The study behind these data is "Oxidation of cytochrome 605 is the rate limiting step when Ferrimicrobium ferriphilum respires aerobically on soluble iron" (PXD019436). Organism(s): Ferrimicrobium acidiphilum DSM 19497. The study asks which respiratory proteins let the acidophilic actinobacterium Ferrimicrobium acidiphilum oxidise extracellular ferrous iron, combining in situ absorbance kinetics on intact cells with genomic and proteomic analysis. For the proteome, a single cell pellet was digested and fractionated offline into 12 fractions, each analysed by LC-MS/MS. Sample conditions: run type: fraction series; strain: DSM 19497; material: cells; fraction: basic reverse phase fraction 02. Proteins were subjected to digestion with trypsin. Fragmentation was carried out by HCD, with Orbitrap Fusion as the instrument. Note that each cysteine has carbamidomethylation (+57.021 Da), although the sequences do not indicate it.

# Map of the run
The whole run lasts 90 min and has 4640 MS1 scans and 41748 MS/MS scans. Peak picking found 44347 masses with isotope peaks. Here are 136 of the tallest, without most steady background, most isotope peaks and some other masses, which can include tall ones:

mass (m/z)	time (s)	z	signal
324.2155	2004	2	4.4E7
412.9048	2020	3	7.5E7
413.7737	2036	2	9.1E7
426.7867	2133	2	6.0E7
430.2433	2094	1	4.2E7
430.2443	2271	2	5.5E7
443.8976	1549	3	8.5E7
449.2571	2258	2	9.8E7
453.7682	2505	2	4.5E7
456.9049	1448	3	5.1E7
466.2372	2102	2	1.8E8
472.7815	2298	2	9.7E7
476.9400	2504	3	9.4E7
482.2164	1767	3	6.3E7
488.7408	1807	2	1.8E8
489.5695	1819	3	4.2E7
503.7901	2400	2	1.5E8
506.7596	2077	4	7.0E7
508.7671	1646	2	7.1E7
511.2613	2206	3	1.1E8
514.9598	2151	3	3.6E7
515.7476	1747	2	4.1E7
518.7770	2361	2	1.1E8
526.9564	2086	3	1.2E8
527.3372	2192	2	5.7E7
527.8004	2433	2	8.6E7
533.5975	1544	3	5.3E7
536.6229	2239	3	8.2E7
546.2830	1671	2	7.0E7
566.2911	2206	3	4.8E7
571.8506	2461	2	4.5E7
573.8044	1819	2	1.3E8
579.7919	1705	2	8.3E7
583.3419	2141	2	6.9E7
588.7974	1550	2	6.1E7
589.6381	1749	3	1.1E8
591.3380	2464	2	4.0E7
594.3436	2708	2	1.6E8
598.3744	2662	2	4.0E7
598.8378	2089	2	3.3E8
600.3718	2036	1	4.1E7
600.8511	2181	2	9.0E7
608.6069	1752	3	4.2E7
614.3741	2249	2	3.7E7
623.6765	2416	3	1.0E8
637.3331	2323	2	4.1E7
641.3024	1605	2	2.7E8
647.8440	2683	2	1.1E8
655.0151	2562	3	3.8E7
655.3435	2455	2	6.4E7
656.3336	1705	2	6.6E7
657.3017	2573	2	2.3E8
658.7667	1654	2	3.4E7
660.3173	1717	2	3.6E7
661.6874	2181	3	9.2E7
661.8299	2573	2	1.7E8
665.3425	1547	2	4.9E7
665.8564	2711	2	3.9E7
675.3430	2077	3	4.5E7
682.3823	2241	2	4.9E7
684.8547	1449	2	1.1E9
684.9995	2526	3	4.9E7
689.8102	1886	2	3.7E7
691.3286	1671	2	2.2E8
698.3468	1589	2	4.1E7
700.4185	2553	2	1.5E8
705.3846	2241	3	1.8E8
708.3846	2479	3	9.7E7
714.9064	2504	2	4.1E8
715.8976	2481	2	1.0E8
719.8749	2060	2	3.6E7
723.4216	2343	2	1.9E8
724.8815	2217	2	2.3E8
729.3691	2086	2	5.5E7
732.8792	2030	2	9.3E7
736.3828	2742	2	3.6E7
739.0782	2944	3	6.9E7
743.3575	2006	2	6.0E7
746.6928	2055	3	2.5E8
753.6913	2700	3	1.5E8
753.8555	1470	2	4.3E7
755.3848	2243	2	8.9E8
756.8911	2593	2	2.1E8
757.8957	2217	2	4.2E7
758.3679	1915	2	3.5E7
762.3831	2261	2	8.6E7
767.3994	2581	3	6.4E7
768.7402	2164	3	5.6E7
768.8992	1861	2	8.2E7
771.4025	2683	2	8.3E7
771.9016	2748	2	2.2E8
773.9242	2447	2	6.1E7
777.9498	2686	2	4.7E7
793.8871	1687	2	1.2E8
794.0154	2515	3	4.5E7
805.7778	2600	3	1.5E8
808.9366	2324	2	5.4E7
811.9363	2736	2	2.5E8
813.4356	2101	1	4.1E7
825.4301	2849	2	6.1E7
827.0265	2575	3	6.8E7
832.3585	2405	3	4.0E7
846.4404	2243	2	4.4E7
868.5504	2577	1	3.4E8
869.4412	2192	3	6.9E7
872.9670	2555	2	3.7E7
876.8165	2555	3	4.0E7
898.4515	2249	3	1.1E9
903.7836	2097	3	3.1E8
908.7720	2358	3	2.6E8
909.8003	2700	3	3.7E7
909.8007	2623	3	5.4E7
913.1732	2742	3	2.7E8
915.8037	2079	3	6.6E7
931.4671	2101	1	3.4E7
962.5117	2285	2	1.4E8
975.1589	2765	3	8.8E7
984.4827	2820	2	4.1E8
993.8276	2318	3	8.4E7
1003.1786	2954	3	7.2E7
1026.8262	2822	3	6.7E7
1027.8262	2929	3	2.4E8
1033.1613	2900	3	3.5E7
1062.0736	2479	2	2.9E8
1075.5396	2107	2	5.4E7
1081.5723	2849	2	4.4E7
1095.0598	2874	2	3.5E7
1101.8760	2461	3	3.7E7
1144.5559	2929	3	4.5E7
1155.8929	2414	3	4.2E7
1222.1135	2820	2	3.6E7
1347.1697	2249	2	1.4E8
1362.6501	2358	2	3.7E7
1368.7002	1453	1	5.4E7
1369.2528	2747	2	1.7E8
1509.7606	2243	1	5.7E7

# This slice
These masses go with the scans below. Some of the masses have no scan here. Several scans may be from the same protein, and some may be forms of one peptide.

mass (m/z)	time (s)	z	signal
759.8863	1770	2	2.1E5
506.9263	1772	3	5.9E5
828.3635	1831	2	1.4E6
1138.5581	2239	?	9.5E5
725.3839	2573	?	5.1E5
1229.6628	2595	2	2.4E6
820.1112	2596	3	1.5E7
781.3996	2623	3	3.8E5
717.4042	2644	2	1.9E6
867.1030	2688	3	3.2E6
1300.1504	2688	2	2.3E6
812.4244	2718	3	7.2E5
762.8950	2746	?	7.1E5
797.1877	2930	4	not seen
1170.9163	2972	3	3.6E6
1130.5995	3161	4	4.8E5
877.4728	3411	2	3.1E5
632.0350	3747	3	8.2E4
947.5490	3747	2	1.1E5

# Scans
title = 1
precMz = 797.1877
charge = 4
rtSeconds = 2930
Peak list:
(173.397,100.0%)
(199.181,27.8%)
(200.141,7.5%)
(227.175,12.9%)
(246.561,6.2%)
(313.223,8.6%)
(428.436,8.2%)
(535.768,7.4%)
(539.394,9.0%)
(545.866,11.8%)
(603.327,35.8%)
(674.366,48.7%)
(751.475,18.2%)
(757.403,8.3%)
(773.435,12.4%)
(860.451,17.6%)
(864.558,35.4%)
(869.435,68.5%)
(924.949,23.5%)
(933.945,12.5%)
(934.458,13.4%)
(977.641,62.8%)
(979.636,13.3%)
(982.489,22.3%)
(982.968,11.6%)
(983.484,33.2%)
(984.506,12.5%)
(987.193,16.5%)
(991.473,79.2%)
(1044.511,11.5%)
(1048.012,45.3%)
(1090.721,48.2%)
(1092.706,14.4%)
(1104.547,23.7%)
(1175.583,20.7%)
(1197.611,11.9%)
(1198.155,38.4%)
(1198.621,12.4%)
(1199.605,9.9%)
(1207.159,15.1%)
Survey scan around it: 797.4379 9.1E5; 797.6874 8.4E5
Candidate peptides:
* LLLAKPDLLLLDEPTNHLDAESVAWLER as its M+1 isotope [firm, 99%]
Source protein: Energy-dependent translational throttle protein EttA (ettA, A0A0D8FU70)
Ions assigned:
| m/z | ion |
|---|---|
| 199.181 | a2 |
| 200.141 | internal AK |
| 227.175 | b2 |
| 313.223 | internal LAK |
| 539.394 | b5 |
| 545.866 | b10 2+ |
| 603.327 | y4 |
| 674.366 | y5 |
| 751.475 | b7 |
| 773.435 | y6 |
| 864.558 | b8 |
| 869.435 | y15 2+ |
| 924.949 | y16-H2O 2+ |
| 933.945 | y16 2+ |
| 977.641 | b9 |
| 982.968 | y17-NH3 2+ |
| 991.473 | y17 2+ |
| 1048.012 | y18 2+ |
| 1090.721 | b10 |
| 1104.547 | y19 2+ |
| 1175.583 | y10 |
| 1198.155 | b22-NH3 2+ |

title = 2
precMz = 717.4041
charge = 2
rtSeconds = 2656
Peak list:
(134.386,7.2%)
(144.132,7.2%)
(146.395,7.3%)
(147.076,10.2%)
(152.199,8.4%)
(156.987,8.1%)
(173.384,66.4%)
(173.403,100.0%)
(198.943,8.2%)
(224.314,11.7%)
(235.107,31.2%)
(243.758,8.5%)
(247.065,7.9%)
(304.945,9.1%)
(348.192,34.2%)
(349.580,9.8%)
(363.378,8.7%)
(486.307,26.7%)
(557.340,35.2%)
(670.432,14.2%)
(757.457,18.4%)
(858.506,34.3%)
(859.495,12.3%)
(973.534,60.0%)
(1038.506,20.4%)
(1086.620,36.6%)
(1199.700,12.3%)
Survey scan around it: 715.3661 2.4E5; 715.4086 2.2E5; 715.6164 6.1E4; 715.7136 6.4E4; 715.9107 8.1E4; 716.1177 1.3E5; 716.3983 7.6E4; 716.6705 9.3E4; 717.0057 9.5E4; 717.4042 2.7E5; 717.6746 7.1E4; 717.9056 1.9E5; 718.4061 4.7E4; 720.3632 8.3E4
Candidate peptides:
* SFLLDTSIAPLTR [firm, 99%]
Source protein: 1-acyl-sn-glycerol-3-phosphate acyltransferase (plsC1, A0A0D8FU43)
Ions assigned:
| m/z | ion |
|---|---|
| 235.107 | b2 |
| 348.192 | b3 |
| 486.307 | y4 |
| 557.340 | y5 |
| 670.432 | y6 |
| 757.457 | y7 |
| 858.506 | y8 |
| 973.534 | y9 |
| 1086.620 | y10 |
| 1199.700 | y11 |

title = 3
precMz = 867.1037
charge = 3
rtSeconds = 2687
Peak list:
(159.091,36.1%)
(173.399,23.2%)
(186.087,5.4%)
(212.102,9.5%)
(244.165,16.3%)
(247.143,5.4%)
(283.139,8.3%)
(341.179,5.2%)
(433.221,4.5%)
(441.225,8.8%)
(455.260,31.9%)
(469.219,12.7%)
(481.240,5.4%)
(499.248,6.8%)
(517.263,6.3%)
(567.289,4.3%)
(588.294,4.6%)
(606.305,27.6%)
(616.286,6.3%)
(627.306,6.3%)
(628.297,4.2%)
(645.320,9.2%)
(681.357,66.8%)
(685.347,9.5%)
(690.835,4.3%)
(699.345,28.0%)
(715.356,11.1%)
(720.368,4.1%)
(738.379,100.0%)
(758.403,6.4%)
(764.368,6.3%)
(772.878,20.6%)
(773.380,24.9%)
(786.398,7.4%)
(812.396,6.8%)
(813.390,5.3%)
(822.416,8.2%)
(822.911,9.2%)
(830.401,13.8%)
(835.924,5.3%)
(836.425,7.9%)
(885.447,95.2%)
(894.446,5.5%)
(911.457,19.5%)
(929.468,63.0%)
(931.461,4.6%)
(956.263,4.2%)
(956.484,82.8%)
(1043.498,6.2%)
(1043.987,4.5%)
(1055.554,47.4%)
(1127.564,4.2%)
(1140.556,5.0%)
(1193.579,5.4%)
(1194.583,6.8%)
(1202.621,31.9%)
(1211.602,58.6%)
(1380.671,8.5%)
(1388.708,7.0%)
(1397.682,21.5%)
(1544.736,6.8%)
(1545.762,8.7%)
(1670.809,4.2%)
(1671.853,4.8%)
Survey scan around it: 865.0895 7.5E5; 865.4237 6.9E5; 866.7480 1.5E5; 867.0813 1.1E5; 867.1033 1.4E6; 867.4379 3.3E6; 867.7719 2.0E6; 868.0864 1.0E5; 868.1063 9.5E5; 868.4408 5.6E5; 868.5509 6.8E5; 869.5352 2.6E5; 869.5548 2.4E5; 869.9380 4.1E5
Candidate peptides:
* TGTASVQGQVPNAWFVAFGPEPNPK [firm, 98%]
Source protein: Penicillin-binding protein PbpB (pbpB1, A0A0D8FXR8)
Ions assigned:
| m/z | ion |
|---|---|
| 159.091 | immonium W |
| 186.087 | internal QG |
| 212.102 | internal PN |
| 244.165 | y2 |
| 247.143 | internal FV |
| 283.139 | internal PNA |
| 341.179 | y6 2+ |
| 433.221 | internal WFV |
| 455.260 | y4 |
| 469.219 | internal PNAW |
| 499.248 | b6-H2O |
| 517.263 | b6 |
| 616.286 | internal PNAWF |
| 627.306 | b7-H2O |
| 628.297 | b7-NH3 |
| 645.320 | b7 |
| 681.357 | y6 |
| 715.356 | internal PNAWFV |
| 720.368 | y7-H2O |
| 738.379 | y7 |
| 812.396 | b9-H2O |
| 830.401 | b9 |
| 835.924 | y15 2+ |
| 836.425 | y15 2+ 13C |
| 885.447 | y8 |
| 911.457 | b10-H2O |
| 929.468 | b10 |
| 956.484 | y9 |
| 1055.554 | y10 |
| 1140.556 | b12 |
| 1194.583 | b13-NH3 |
| 1202.621 | y11 |
| 1211.602 | b13 |
| 1388.708 | y12 |
| 1397.682 | b14 |

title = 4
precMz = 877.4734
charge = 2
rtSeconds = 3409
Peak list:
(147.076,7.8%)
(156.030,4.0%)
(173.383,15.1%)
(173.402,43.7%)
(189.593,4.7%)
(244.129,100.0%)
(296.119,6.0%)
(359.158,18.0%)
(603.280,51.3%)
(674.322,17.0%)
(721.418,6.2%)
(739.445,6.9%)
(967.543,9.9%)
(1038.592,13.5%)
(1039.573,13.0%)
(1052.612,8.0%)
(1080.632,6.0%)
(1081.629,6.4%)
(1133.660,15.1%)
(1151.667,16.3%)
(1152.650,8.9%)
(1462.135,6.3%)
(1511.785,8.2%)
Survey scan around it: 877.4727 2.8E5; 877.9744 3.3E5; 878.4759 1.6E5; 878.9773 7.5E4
Candidate peptides:
* LVGLGEGLLDLAPFDPQ [good, 90%]
Source protein: Signal recognition particle receptor FtsY (ftsY, A0A0D8FW63)
Ions assigned:
| m/z | ion |
|---|---|
| 147.076 | y1 |
| 244.129 | y2 |
| 359.158 | y3 |
| 603.280 | y5 |
| 674.322 | y6 |
| 721.418 | b8-H2O |
| 739.445 | b8 |
| 967.543 | b10 |
| 1080.632 | b11 |
| 1081.629 | b11 13C |
| 1133.660 | b12-H2O |
| 1151.667 | b12 |

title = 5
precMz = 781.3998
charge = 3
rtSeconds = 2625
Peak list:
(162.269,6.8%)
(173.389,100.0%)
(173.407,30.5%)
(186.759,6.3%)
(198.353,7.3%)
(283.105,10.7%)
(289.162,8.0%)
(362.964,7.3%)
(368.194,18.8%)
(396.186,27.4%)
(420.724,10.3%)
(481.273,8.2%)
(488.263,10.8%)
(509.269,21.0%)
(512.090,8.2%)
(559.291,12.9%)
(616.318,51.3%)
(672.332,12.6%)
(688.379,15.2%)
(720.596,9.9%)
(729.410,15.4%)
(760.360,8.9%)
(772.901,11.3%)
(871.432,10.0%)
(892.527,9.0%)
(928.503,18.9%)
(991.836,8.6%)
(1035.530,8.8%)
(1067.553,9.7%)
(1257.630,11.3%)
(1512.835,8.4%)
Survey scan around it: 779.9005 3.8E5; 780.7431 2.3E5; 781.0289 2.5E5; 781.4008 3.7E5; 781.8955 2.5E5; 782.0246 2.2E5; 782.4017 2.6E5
Candidate peptides:
* [-17.0265]-QGNLLYQATLNSGAAQLGAAGAGGR [firm, 99%]
Source protein: Flagellar hook protein FlgE (flgE, A0A0D8FTH9)
Ions assigned:
| m/z | ion |
|---|---|
| 283.105 | b3 |
| 289.162 | y3 |
| 368.194 | a4 |
| 396.186 | b4 |
| 420.724 | y10-NH3 2+ |
| 488.263 | y6 |
| 509.269 | b5 |
| 559.291 | y7 |
| 616.318 | y8 |
| 672.332 | b6 |
| 729.410 | y9 |
| 871.432 | b8 |
| 928.503 | y11 |
| 1067.553 | b10-H2O |
| 1257.630 | y15 |

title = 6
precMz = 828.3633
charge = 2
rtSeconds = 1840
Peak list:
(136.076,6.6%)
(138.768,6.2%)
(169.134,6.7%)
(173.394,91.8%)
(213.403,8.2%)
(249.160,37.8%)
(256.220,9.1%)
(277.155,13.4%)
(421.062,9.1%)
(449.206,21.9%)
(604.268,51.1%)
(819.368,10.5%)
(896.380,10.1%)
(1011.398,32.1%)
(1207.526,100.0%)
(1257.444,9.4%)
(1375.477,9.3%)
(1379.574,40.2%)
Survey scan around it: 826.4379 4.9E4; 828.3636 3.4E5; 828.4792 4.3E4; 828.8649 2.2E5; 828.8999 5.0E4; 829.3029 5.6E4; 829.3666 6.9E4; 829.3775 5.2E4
Candidate peptides:
* YLGDPVDNQ[+0.9840]EGYER [tentative, 45%]
* YLGDPVDN[+0.9840]QEGYER [tentative, 40%]
Positional isomers that this scan does not fully resolve.
Source protein: Prolyl tripeptidyl peptidase (ptpA2, A0A0D8FVB9)
Ions assigned for the leading candidate:
| m/z | ion |
|---|---|
| 136.076 | immonium Y |
| 249.160 | a2 |
| 277.155 | b2 |
| 449.206 | b4 |
| 604.268 | y10 2+ |
| 819.368 | prec-H2O 2+ |
| 896.380 | y7 |
| 1011.398 | y8 |
| 1207.526 | y10 |
| 1379.574 | y12 |

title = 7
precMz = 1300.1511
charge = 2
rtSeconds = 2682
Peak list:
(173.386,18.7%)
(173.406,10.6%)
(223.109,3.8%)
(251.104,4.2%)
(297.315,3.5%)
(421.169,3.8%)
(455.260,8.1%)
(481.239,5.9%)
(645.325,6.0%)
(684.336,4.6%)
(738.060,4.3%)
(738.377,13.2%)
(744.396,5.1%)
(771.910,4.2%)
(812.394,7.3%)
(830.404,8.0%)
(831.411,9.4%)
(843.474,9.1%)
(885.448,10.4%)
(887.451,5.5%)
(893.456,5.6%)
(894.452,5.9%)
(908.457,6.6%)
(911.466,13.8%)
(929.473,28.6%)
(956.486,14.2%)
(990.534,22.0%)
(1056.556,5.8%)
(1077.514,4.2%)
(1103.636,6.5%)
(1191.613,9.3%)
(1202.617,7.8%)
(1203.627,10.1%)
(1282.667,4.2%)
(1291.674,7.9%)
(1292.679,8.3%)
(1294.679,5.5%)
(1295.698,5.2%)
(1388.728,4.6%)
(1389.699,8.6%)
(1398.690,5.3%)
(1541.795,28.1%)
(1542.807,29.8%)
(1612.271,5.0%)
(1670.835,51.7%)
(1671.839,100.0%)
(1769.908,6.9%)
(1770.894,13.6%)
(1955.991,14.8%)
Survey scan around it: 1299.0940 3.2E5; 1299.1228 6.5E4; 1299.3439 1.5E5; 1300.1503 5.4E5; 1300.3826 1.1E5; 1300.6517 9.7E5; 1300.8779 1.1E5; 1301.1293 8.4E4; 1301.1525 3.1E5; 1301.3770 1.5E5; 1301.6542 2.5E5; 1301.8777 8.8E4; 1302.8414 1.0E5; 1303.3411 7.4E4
The same neutral mass as scan 3, at another charge and at about the same time. Shared peaks include that scan's b7, b9, b10, y4, y7, y8, y9 and y11.
Candidate peptides:
* TGTASVQGQVPNAWFVAFGPEPNPK [good, 90%]
Source protein: Penicillin-binding protein PbpB (pbpB1, A0A0D8FXR8)
Ions assigned:
| m/z | ion |
|---|---|
| 455.260 | y4 |
| 645.325 | b7 |
| 684.336 | b8-H2O |
| 738.377 | y7 |
| 812.394 | b9-H2O |
| 830.404 | b9 |
| 885.448 | y8 |
| 911.466 | b10-H2O |
| 929.473 | b10 |
| 956.486 | y9 |
| 1202.617 | y11 |
| 1203.627 | y11 13C |
| 1670.835 | y15 |
| 1671.839 | y15 13C |
| 1769.908 | y16 |

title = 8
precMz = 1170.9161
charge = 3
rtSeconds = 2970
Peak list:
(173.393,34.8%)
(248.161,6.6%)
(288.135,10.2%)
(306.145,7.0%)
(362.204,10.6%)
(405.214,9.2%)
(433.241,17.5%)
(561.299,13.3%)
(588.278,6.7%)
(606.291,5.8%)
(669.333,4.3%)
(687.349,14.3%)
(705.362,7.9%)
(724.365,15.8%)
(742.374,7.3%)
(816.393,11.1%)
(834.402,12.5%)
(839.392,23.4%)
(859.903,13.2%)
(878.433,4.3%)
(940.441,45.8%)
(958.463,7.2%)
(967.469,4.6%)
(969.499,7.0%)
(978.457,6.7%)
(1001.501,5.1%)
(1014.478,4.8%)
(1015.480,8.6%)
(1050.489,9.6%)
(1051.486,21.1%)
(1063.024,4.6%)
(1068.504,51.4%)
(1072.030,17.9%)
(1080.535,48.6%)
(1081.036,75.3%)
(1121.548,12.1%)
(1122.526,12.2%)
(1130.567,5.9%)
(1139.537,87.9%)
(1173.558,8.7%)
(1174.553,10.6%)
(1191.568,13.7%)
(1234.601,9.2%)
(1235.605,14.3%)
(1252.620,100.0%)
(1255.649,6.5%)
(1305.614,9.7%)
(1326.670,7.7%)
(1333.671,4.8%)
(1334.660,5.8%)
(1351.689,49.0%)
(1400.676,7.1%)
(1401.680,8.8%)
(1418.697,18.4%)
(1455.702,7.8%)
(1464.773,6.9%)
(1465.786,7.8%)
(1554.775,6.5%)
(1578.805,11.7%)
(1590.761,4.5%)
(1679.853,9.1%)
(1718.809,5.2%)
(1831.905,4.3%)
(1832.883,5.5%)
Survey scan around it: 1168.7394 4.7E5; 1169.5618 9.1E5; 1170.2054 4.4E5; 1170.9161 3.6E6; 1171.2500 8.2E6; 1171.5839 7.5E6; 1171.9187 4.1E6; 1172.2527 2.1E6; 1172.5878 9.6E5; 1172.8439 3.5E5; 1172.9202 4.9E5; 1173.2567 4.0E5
Candidate peptides:
* GTFVGGSVEGSNVNLGNELTNLVLAQTDYQANTK [firm, 99%]
Source protein: Flagellar hook protein FlgE (flgE, A0A0D8FTH9)
Ions assigned:
| m/z | ion |
|---|---|
| 248.161 | y2 |
| 288.135 | b3-H2O |
| 306.145 | b3 |
| 362.204 | y3 |
| 405.214 | b4 |
| 433.241 | y4 |
| 561.299 | y5 |
| 588.278 | b7-H2O |
| 606.291 | b7 |
| 687.349 | b8-H2O |
| 705.362 | b8 |
| 724.365 | y6 |
| 816.393 | b9-H2O |
| 834.402 | b9 |
| 839.392 | y7 |
| 940.441 | y8 |
| 978.457 | b11 |
| 1050.489 | y9-H2O |
| 1068.504 | y9 |
| 1139.537 | y10 |
| 1173.558 | b13-H2O |
| 1174.553 | b13-H2O 13C |
| 1191.568 | b13 |
| 1234.601 | y11-H2O |
| 1252.620 | y11 |
| 1305.614 | b14 |
| 1333.671 | y12-H2O |
| 1334.660 | y12-NH3 |
| 1351.689 | y12 |
| 1400.676 | b15-H2O |
| 1401.680 | b15-NH3 |
| 1418.697 | b15 |
| 1464.773 | y13 |
| 1465.786 | y13 13C |
| 1578.805 | y14 |
| 1679.853 | y15 |
| 1718.809 | b18 |

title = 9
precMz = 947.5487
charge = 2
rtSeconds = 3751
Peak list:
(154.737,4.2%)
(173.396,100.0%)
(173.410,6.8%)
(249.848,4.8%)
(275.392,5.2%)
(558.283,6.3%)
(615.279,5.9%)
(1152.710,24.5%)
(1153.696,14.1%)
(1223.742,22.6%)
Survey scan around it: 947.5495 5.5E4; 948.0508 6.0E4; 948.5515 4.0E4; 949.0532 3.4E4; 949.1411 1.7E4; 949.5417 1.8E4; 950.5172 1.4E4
Candidate peptides:
* SLEDLIAPEVVLLVLDR [tentative, 60%]
Source protein: 23S rRNA (Guanosine-2'-O-)-methyltransferase RlmB (rlmB, A0A0D8FVL4), if the peptide is right
Ions assigned:
| m/z | ion |
|---|---|
| 558.283 | b5 |
| 1152.710 | y10 |
| 1223.742 | y11 |

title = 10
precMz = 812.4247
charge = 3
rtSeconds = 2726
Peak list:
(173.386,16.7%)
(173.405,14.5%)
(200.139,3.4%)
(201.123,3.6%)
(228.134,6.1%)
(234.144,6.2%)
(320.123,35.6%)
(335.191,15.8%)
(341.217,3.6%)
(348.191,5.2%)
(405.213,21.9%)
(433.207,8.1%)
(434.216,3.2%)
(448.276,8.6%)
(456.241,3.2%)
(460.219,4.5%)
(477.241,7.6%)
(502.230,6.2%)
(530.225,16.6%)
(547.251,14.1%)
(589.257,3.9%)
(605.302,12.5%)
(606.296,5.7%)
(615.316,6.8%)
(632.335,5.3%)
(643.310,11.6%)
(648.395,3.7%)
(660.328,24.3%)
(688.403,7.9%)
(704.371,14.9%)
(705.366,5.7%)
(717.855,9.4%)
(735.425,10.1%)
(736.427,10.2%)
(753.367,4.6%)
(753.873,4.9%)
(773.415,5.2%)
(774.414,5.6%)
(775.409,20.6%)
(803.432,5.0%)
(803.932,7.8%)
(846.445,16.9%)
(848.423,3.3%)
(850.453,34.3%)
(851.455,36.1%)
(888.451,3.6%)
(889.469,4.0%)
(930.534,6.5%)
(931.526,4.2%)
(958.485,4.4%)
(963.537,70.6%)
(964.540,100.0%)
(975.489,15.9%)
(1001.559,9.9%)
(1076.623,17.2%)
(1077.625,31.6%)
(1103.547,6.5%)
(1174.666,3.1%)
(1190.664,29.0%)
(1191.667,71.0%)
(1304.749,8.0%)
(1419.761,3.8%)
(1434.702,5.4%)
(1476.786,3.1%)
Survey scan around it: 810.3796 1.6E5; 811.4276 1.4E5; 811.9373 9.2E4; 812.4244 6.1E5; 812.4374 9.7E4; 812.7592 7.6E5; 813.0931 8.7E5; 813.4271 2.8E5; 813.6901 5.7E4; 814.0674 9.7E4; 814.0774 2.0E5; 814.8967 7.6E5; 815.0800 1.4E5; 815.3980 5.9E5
Candidate peptides:
* LYALQVLEAPSFQQ[+0.9840]AAVQNSTR [firm, 98%]
Source protein: Penicillin-binding protein PbpB (pbpB1, A0A0D8FXR8)
Ions assigned:
| m/z | ion |
|---|---|
| 348.191 | b3 |
| 460.219 | y4-NH3 |
| 477.241 | y4 |
| 605.302 | y5 |
| 660.328 | y12-H2O 2+ |
| 688.403 | b6 |
| 704.371 | y6 |
| 717.855 | y13 2+ |
| 753.367 | y14 2+ |
| 753.873 | y14 2+ 13C |
| 775.409 | y7 |
| 846.445 | y8 |
| 930.534 | b8 |
| 975.489 | y9 |
| 1103.547 | y10 |
| 1434.702 | y13 |

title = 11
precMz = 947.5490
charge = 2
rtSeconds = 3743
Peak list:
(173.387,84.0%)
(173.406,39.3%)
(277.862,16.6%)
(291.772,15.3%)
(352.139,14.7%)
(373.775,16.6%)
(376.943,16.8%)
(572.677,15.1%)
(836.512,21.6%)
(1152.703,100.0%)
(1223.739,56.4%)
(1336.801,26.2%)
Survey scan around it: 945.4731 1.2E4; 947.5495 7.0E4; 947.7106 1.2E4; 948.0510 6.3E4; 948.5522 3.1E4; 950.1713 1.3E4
Candidate peptides:
* SLEDLIAPEVVLLVLDR [tentative, 60%]
Source protein: 23S rRNA (Guanosine-2'-O-)-methyltransferase RlmB (rlmB, A0A0D8FVL4), if the peptide is right
Ions assigned:
| m/z | ion |
|---|---|
| 1152.703 | y10 |
| 1223.739 | y11 |
| 1336.801 | y12 |

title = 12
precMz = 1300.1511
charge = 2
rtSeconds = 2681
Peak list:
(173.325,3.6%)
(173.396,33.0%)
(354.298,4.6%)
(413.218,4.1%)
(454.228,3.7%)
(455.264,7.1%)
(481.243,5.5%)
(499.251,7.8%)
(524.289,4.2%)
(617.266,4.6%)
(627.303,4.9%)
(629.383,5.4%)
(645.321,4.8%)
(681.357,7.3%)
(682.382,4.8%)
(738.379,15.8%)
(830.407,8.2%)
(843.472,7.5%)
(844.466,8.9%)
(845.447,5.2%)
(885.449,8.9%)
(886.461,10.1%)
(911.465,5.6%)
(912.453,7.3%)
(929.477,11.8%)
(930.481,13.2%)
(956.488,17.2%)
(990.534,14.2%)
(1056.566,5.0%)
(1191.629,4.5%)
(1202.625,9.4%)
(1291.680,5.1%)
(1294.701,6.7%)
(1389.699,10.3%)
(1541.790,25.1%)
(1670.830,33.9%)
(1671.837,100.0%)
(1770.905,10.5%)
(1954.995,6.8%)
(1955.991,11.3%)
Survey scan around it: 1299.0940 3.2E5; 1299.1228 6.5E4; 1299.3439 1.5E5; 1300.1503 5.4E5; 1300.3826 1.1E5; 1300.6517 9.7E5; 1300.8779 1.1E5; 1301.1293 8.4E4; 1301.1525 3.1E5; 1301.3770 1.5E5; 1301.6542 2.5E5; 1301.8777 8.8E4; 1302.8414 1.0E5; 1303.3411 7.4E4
Same precursor as scan 7 and at about the same time. Shared peaks include scan 7's b9, b10, y4, y7, y8, y9, y11 and y15.
Candidate peptides:
* TGTASVQGQVPNAWFVAFGPEPNPK [good, 90%]
Source protein: Penicillin-binding protein PbpB (pbpB1, A0A0D8FXR8)
Ions assigned:
| m/z | ion |
|---|---|
| 413.218 | internal VQGQ |
| 455.264 | y4 |
| 499.251 | b6-H2O |
| 627.303 | b7-H2O |
| 645.321 | b7 |
| 681.357 | y6 |
| 738.379 | y7 |
| 830.407 | b9 |
| 885.449 | y8 |
| 911.465 | b10-H2O |
| 912.453 | b10-NH3 |
| 929.477 | b10 |
| 930.481 | b10 13C |
| 956.488 | y9 |
| 1202.625 | y11 |
| 1670.830 | y15 |
| 1954.995 | y18 |
| 1955.991 | y18 13C |

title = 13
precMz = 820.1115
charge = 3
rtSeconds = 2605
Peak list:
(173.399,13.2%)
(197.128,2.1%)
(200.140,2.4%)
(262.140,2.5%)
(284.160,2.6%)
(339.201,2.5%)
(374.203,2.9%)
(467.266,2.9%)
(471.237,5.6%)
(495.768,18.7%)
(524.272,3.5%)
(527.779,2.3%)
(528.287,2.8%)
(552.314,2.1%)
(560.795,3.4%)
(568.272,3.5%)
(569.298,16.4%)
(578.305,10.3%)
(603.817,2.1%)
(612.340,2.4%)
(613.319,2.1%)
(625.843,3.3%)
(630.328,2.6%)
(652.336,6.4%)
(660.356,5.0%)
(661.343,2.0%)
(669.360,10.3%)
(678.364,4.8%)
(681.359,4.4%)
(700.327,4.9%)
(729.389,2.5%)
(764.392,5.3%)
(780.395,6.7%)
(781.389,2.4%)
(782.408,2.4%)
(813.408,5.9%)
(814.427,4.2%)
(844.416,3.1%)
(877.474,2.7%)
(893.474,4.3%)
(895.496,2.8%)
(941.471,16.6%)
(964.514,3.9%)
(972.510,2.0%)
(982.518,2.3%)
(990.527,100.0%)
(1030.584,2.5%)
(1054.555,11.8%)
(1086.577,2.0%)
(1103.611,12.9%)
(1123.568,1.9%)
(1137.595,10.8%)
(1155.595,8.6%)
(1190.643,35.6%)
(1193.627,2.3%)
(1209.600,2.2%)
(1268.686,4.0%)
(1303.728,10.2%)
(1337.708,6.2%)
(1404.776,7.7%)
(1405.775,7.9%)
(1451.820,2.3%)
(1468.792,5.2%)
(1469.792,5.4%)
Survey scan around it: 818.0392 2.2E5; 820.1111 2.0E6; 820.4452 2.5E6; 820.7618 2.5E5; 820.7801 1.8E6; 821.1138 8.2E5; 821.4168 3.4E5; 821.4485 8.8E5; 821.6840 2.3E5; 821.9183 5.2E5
Candidate peptides:
* SSAKPGGDLQLTISLPLQQYVDK [firm, 99%]
Source protein: Penicillin-binding protein PbpB (pbpB1, A0A0D8FXR8)
Ions assigned:
| m/z | ion |
|---|---|
| 200.140 | internal AK |
| 262.140 | y2 |
| 339.201 | internal PLQ |
| 374.203 | b4 |
| 471.237 | b10 2+ |
| 495.768 | y8 2+ |
| 524.272 | y4 |
| 527.779 | b11 2+ |
| 552.314 | y9 2+ |
| 568.272 | b7-NH3 |
| 569.298 | b12-H2O 2+ |
| 578.305 | b12 2+ |
| 625.843 | b13-H2O 2+ |
| 630.328 | internal PLQQY |
| 652.336 | y5 |
| 669.360 | b14-H2O 2+ |
| 678.364 | b14 2+ |
| 700.327 | b8 |
| 780.395 | y6 |
| 813.408 | b9 |
| 893.474 | y7 |
| 895.496 | b18-NH3 2+ |
| 941.471 | b10 |
| 972.510 | y8-H2O |
| 990.527 | y8 |
| 1054.555 | b11 |
| 1086.577 | y9-NH3 |
| 1103.611 | y9 |
| 1137.595 | b12-H2O |
| 1155.595 | b12 |
| 1190.643 | y10 |
| 1268.686 | b13 |
| 1303.728 | y11 |
| 1337.708 | b14-H2O |
| 1404.776 | y12 |
| 1405.775 | y12 13C |
| 1468.792 | b15 |
| 1469.792 | b15 13C |

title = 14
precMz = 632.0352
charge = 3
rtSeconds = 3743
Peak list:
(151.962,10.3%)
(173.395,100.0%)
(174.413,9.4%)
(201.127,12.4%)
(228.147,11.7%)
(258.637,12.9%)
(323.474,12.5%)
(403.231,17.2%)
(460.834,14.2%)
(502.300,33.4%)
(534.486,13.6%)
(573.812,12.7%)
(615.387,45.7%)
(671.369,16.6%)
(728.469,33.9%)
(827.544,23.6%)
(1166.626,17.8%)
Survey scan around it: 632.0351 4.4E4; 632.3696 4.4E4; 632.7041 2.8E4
Candidate peptides:
* SLEDLIAPEVVLLVLDR [good, 90%]
Source protein: 23S rRNA (Guanosine-2'-O-)-methyltransferase RlmB (rlmB, A0A0D8FVL4)
Ions assigned:
| m/z | ion |
|---|---|
| 201.127 | b2 |
| 403.231 | y3 |
| 502.300 | y4 |
| 615.387 | y5 |
| 671.369 | b6 |
| 728.469 | y6 |
| 827.544 | y7 |
| 1166.626 | b11 |

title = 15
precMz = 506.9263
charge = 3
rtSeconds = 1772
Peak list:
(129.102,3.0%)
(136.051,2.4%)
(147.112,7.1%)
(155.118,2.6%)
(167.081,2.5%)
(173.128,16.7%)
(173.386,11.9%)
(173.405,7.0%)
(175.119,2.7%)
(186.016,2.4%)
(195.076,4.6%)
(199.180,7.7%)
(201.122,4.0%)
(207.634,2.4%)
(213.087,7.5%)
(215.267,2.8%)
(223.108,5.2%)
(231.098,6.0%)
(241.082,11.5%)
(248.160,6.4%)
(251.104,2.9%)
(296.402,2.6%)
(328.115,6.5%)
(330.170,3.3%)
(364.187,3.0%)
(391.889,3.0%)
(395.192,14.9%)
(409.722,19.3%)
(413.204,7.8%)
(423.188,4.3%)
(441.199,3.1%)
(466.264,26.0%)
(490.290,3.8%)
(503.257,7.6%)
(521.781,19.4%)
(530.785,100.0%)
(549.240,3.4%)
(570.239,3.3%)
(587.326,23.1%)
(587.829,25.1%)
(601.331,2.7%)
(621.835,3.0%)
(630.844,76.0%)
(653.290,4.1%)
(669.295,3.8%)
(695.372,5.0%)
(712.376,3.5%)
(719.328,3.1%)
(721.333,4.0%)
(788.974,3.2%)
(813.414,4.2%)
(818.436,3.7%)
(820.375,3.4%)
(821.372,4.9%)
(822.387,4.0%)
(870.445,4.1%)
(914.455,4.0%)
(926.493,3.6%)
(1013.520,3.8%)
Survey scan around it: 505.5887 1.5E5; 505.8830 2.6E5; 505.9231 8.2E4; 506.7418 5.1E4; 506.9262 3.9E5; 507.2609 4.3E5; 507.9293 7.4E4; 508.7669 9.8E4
Candidate peptides:
* EESIEIGRDELTK [firm, 99%]
Source protein: Bifunctional (P)ppGpp synthase/hydrolase RelA (relA, A0A0D8FXI1)
Ions assigned:
| m/z | ion |
|---|---|
| 129.102 | y1-H2O |
| 147.112 | y1 |
| 173.128 | internal SI-CO |
| 201.122 | internal SI |
| 231.098 | a2 |
| 241.082 | b2-H2O |
| 248.160 | y2 |
| 328.115 | b3-H2O |
| 391.889 | y10 3+ |
| 409.722 | y7 2+ |
| 441.199 | b4-H2O |
| 466.264 | y8 2+ |
| 490.290 | y4 |
| 521.781 | y9-H2O 2+ |
| 530.785 | y9 2+ |
| 570.239 | b5-H2O |
| 587.326 | y10 2+ |
| 587.829 | y10 2+ 13C |
| 621.835 | y11-H2O 2+ |
| 630.844 | y11 2+ |
| 818.436 | y7 |
| 914.455 | b8 |

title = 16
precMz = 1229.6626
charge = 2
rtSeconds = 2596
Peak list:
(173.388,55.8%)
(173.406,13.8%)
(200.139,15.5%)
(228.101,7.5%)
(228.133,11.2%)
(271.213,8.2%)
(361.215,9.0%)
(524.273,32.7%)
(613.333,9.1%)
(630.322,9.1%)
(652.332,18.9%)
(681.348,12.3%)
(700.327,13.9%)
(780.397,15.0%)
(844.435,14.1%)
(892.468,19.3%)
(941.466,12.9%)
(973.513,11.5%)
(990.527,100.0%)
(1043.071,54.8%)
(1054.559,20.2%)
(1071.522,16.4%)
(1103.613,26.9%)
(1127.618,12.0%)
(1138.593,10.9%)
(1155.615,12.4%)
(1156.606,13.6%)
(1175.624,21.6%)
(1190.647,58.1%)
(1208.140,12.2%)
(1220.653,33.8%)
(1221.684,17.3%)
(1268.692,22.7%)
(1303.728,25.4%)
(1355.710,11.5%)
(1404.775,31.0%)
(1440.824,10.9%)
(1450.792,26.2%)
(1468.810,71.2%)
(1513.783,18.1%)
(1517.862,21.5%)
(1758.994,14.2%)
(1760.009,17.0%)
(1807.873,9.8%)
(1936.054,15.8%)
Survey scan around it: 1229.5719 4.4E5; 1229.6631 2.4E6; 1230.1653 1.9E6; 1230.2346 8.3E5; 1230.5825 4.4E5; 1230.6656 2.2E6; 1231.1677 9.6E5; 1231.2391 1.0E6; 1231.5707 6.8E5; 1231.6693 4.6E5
The same neutral mass as scan 13, in a different charge state and at about the same time. Shared peaks include scan 13's y4, y5, y6, y8, y9, y10, y11 and y12.
Candidate peptides:
* SSAKPGGDLQLTISLPLQQYVDK [firm, 99%]
Source protein: Penicillin-binding protein PbpB (pbpB1, A0A0D8FXR8)
Ions assigned:
| m/z | ion |
|---|---|
| 200.139 | internal AK |
| 228.101 | b3-H2O |
| 361.215 | y3 |
| 524.273 | y4 |
| 630.322 | internal PLQQY |
| 652.332 | y5 |
| 700.327 | b8 |
| 780.397 | y6 |
| 941.466 | b10 |
| 973.513 | y8-NH3 |
| 990.527 | y8 |
| 1043.071 | y19 2+ |
| 1054.559 | b11 |
| 1103.613 | y9 |
| 1138.593 | b12-NH3 |
| 1155.615 | b12 |
| 1156.606 | b22 2+ |
| 1190.647 | y10 |
| 1220.653 | prec-H2O 2+ |
| 1268.692 | b13 |
| 1303.728 | y11 |
| 1355.710 | b14 |
| 1404.775 | y12 |
| 1450.792 | b15-H2O |
| 1468.810 | b15 |
| 1517.862 | y13 |
| 1758.994 | y15 |
| 1760.009 | y15 13C |

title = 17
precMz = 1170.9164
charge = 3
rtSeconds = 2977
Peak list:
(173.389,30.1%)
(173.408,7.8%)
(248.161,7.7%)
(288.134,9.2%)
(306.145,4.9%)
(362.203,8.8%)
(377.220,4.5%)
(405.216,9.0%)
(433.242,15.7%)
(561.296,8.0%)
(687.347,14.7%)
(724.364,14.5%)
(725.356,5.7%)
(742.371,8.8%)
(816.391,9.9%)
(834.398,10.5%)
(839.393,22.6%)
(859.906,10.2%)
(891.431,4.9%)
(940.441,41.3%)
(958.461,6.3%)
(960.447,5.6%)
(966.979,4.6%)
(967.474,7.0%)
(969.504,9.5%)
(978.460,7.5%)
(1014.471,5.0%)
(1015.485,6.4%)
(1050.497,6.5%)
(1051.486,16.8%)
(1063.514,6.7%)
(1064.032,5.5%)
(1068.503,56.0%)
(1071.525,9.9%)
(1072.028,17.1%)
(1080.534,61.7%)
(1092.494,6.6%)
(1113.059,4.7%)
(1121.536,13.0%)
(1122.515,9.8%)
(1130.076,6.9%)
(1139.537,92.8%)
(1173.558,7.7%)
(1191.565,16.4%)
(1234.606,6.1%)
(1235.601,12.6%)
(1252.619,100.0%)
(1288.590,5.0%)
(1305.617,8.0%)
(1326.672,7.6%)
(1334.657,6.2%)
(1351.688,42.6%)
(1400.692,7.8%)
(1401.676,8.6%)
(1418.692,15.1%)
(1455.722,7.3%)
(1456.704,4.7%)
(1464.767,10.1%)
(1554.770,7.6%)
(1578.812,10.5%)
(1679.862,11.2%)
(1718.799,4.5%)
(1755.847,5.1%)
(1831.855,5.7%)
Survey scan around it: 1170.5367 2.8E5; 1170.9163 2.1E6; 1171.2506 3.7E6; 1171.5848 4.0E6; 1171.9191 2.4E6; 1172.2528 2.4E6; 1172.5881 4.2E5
The same precursor as scan 8 and at about the same time. Shared peaks include that scan's y8, y9, y10, y11, y12, y13, y14 and y15.
Candidate peptides:
* GTFVGGSVEGSNVNLGNELTNLVLAQTDYQANTK [firm, 99%]
Source protein: Flagellar hook protein FlgE (flgE, A0A0D8FTH9)
Ions assigned:
| m/z | ion |
|---|---|
| 248.161 | y2 |
| 288.134 | b3-H2O |
| 306.145 | b3 |
| 362.203 | y3 |
| 377.220 | a4 |
| 405.216 | b4 |
| 433.242 | y4 |
| 561.296 | y5 |
| 687.347 | b8-H2O |
| 724.364 | y6 |
| 816.391 | b9-H2O |
| 834.398 | b9 |
| 839.393 | y7 |
| 891.431 | b10 |
| 940.441 | y8 |
| 960.447 | b11-H2O |
| 978.460 | b11 |
| 1050.497 | y9-H2O |
| 1051.486 | y9-NH3 |
| 1068.503 | y9 |
| 1092.494 | b12 |
| 1121.536 | y10-H2O |
| 1122.515 | y10-NH3 |
| 1139.537 | y10 |
| 1173.558 | b13-H2O |
| 1191.565 | b13 |
| 1234.606 | y11-H2O |
| 1235.601 | y11-NH3 |
| 1252.619 | y11 |
| 1288.590 | b14-NH3 |
| 1305.617 | b14 |
| 1334.657 | y12-NH3 |
| 1351.688 | y12 |
| 1400.692 | b15-H2O |
| 1401.676 | b15-NH3 |
| 1418.692 | b15 |
| 1464.767 | y13 |
| 1578.812 | y14 |
| 1679.862 | y15 |
| 1718.799 | b18 |

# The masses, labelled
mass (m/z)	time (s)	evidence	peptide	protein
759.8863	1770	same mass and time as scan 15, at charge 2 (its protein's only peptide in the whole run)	EESIEIGRDELTK	relA (rests on one peptide)
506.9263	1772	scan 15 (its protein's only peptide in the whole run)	EESIEIGRDELTK	relA (rests on one peptide)
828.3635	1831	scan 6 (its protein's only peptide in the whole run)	YLGDPVDNQ[+0.9840]EGYER (site uncertain)	ptpA2 (rests on one peptide)
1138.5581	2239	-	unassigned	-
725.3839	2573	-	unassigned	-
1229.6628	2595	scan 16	SSAKPGGDLQLTISLPLQQYVDK	pbpB1
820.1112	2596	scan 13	SSAKPGGDLQLTISLPLQQYVDK	pbpB1
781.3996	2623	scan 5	[-17.0265]-QGNLLYQATLNSGAAQLGAAGAGGR	flgE
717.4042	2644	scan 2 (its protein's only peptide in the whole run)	SFLLDTSIAPLTR	plsC1 (rests on one peptide)
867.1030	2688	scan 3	TGTASVQGQVPNAWFVAFGPEPNPK	pbpB1
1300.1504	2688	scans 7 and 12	TGTASVQGQVPNAWFVAFGPEPNPK	pbpB1
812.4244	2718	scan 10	LYALQVLEAPSFQQ[+0.9840]AAVQNSTR	pbpB1
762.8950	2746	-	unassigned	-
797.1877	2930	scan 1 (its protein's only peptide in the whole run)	LLLAKPDLLLLDEPTNHLDAESVAWLER as its M+1 isotope	ettA (rests on one peptide)
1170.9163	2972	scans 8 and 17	GTFVGGSVEGSNVNLGNELTNLVLAQTDYQANTK	flgE
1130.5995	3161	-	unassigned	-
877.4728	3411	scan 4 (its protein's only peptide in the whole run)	LVGLGEGLLDLAPFDPQ	ftsY (rests on one peptide)
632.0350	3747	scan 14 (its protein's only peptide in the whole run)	SLEDLIAPEVVLLVLDR	rlmB (rests on one peptide)
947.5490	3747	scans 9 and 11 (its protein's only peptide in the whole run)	SLEDLIAPEVVLLVLDR (uncertain)	rlmB, if the peptide is right (rests on one peptide)

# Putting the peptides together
- Scans 3, 7, 10, 12, 13 and 16: 3 peptides of Penicillin-binding protein PbpB (pbpB1, A0A0D8FXR8). These scans cover residues 32-53, 230-252 and 575-599 of its 691 residues.
- Scans 5, 8 and 17: 2 peptides of Flagellar hook protein FlgE (flgE, A0A0D8FTH9). These scans cover residues 360-418 of its 434 residues.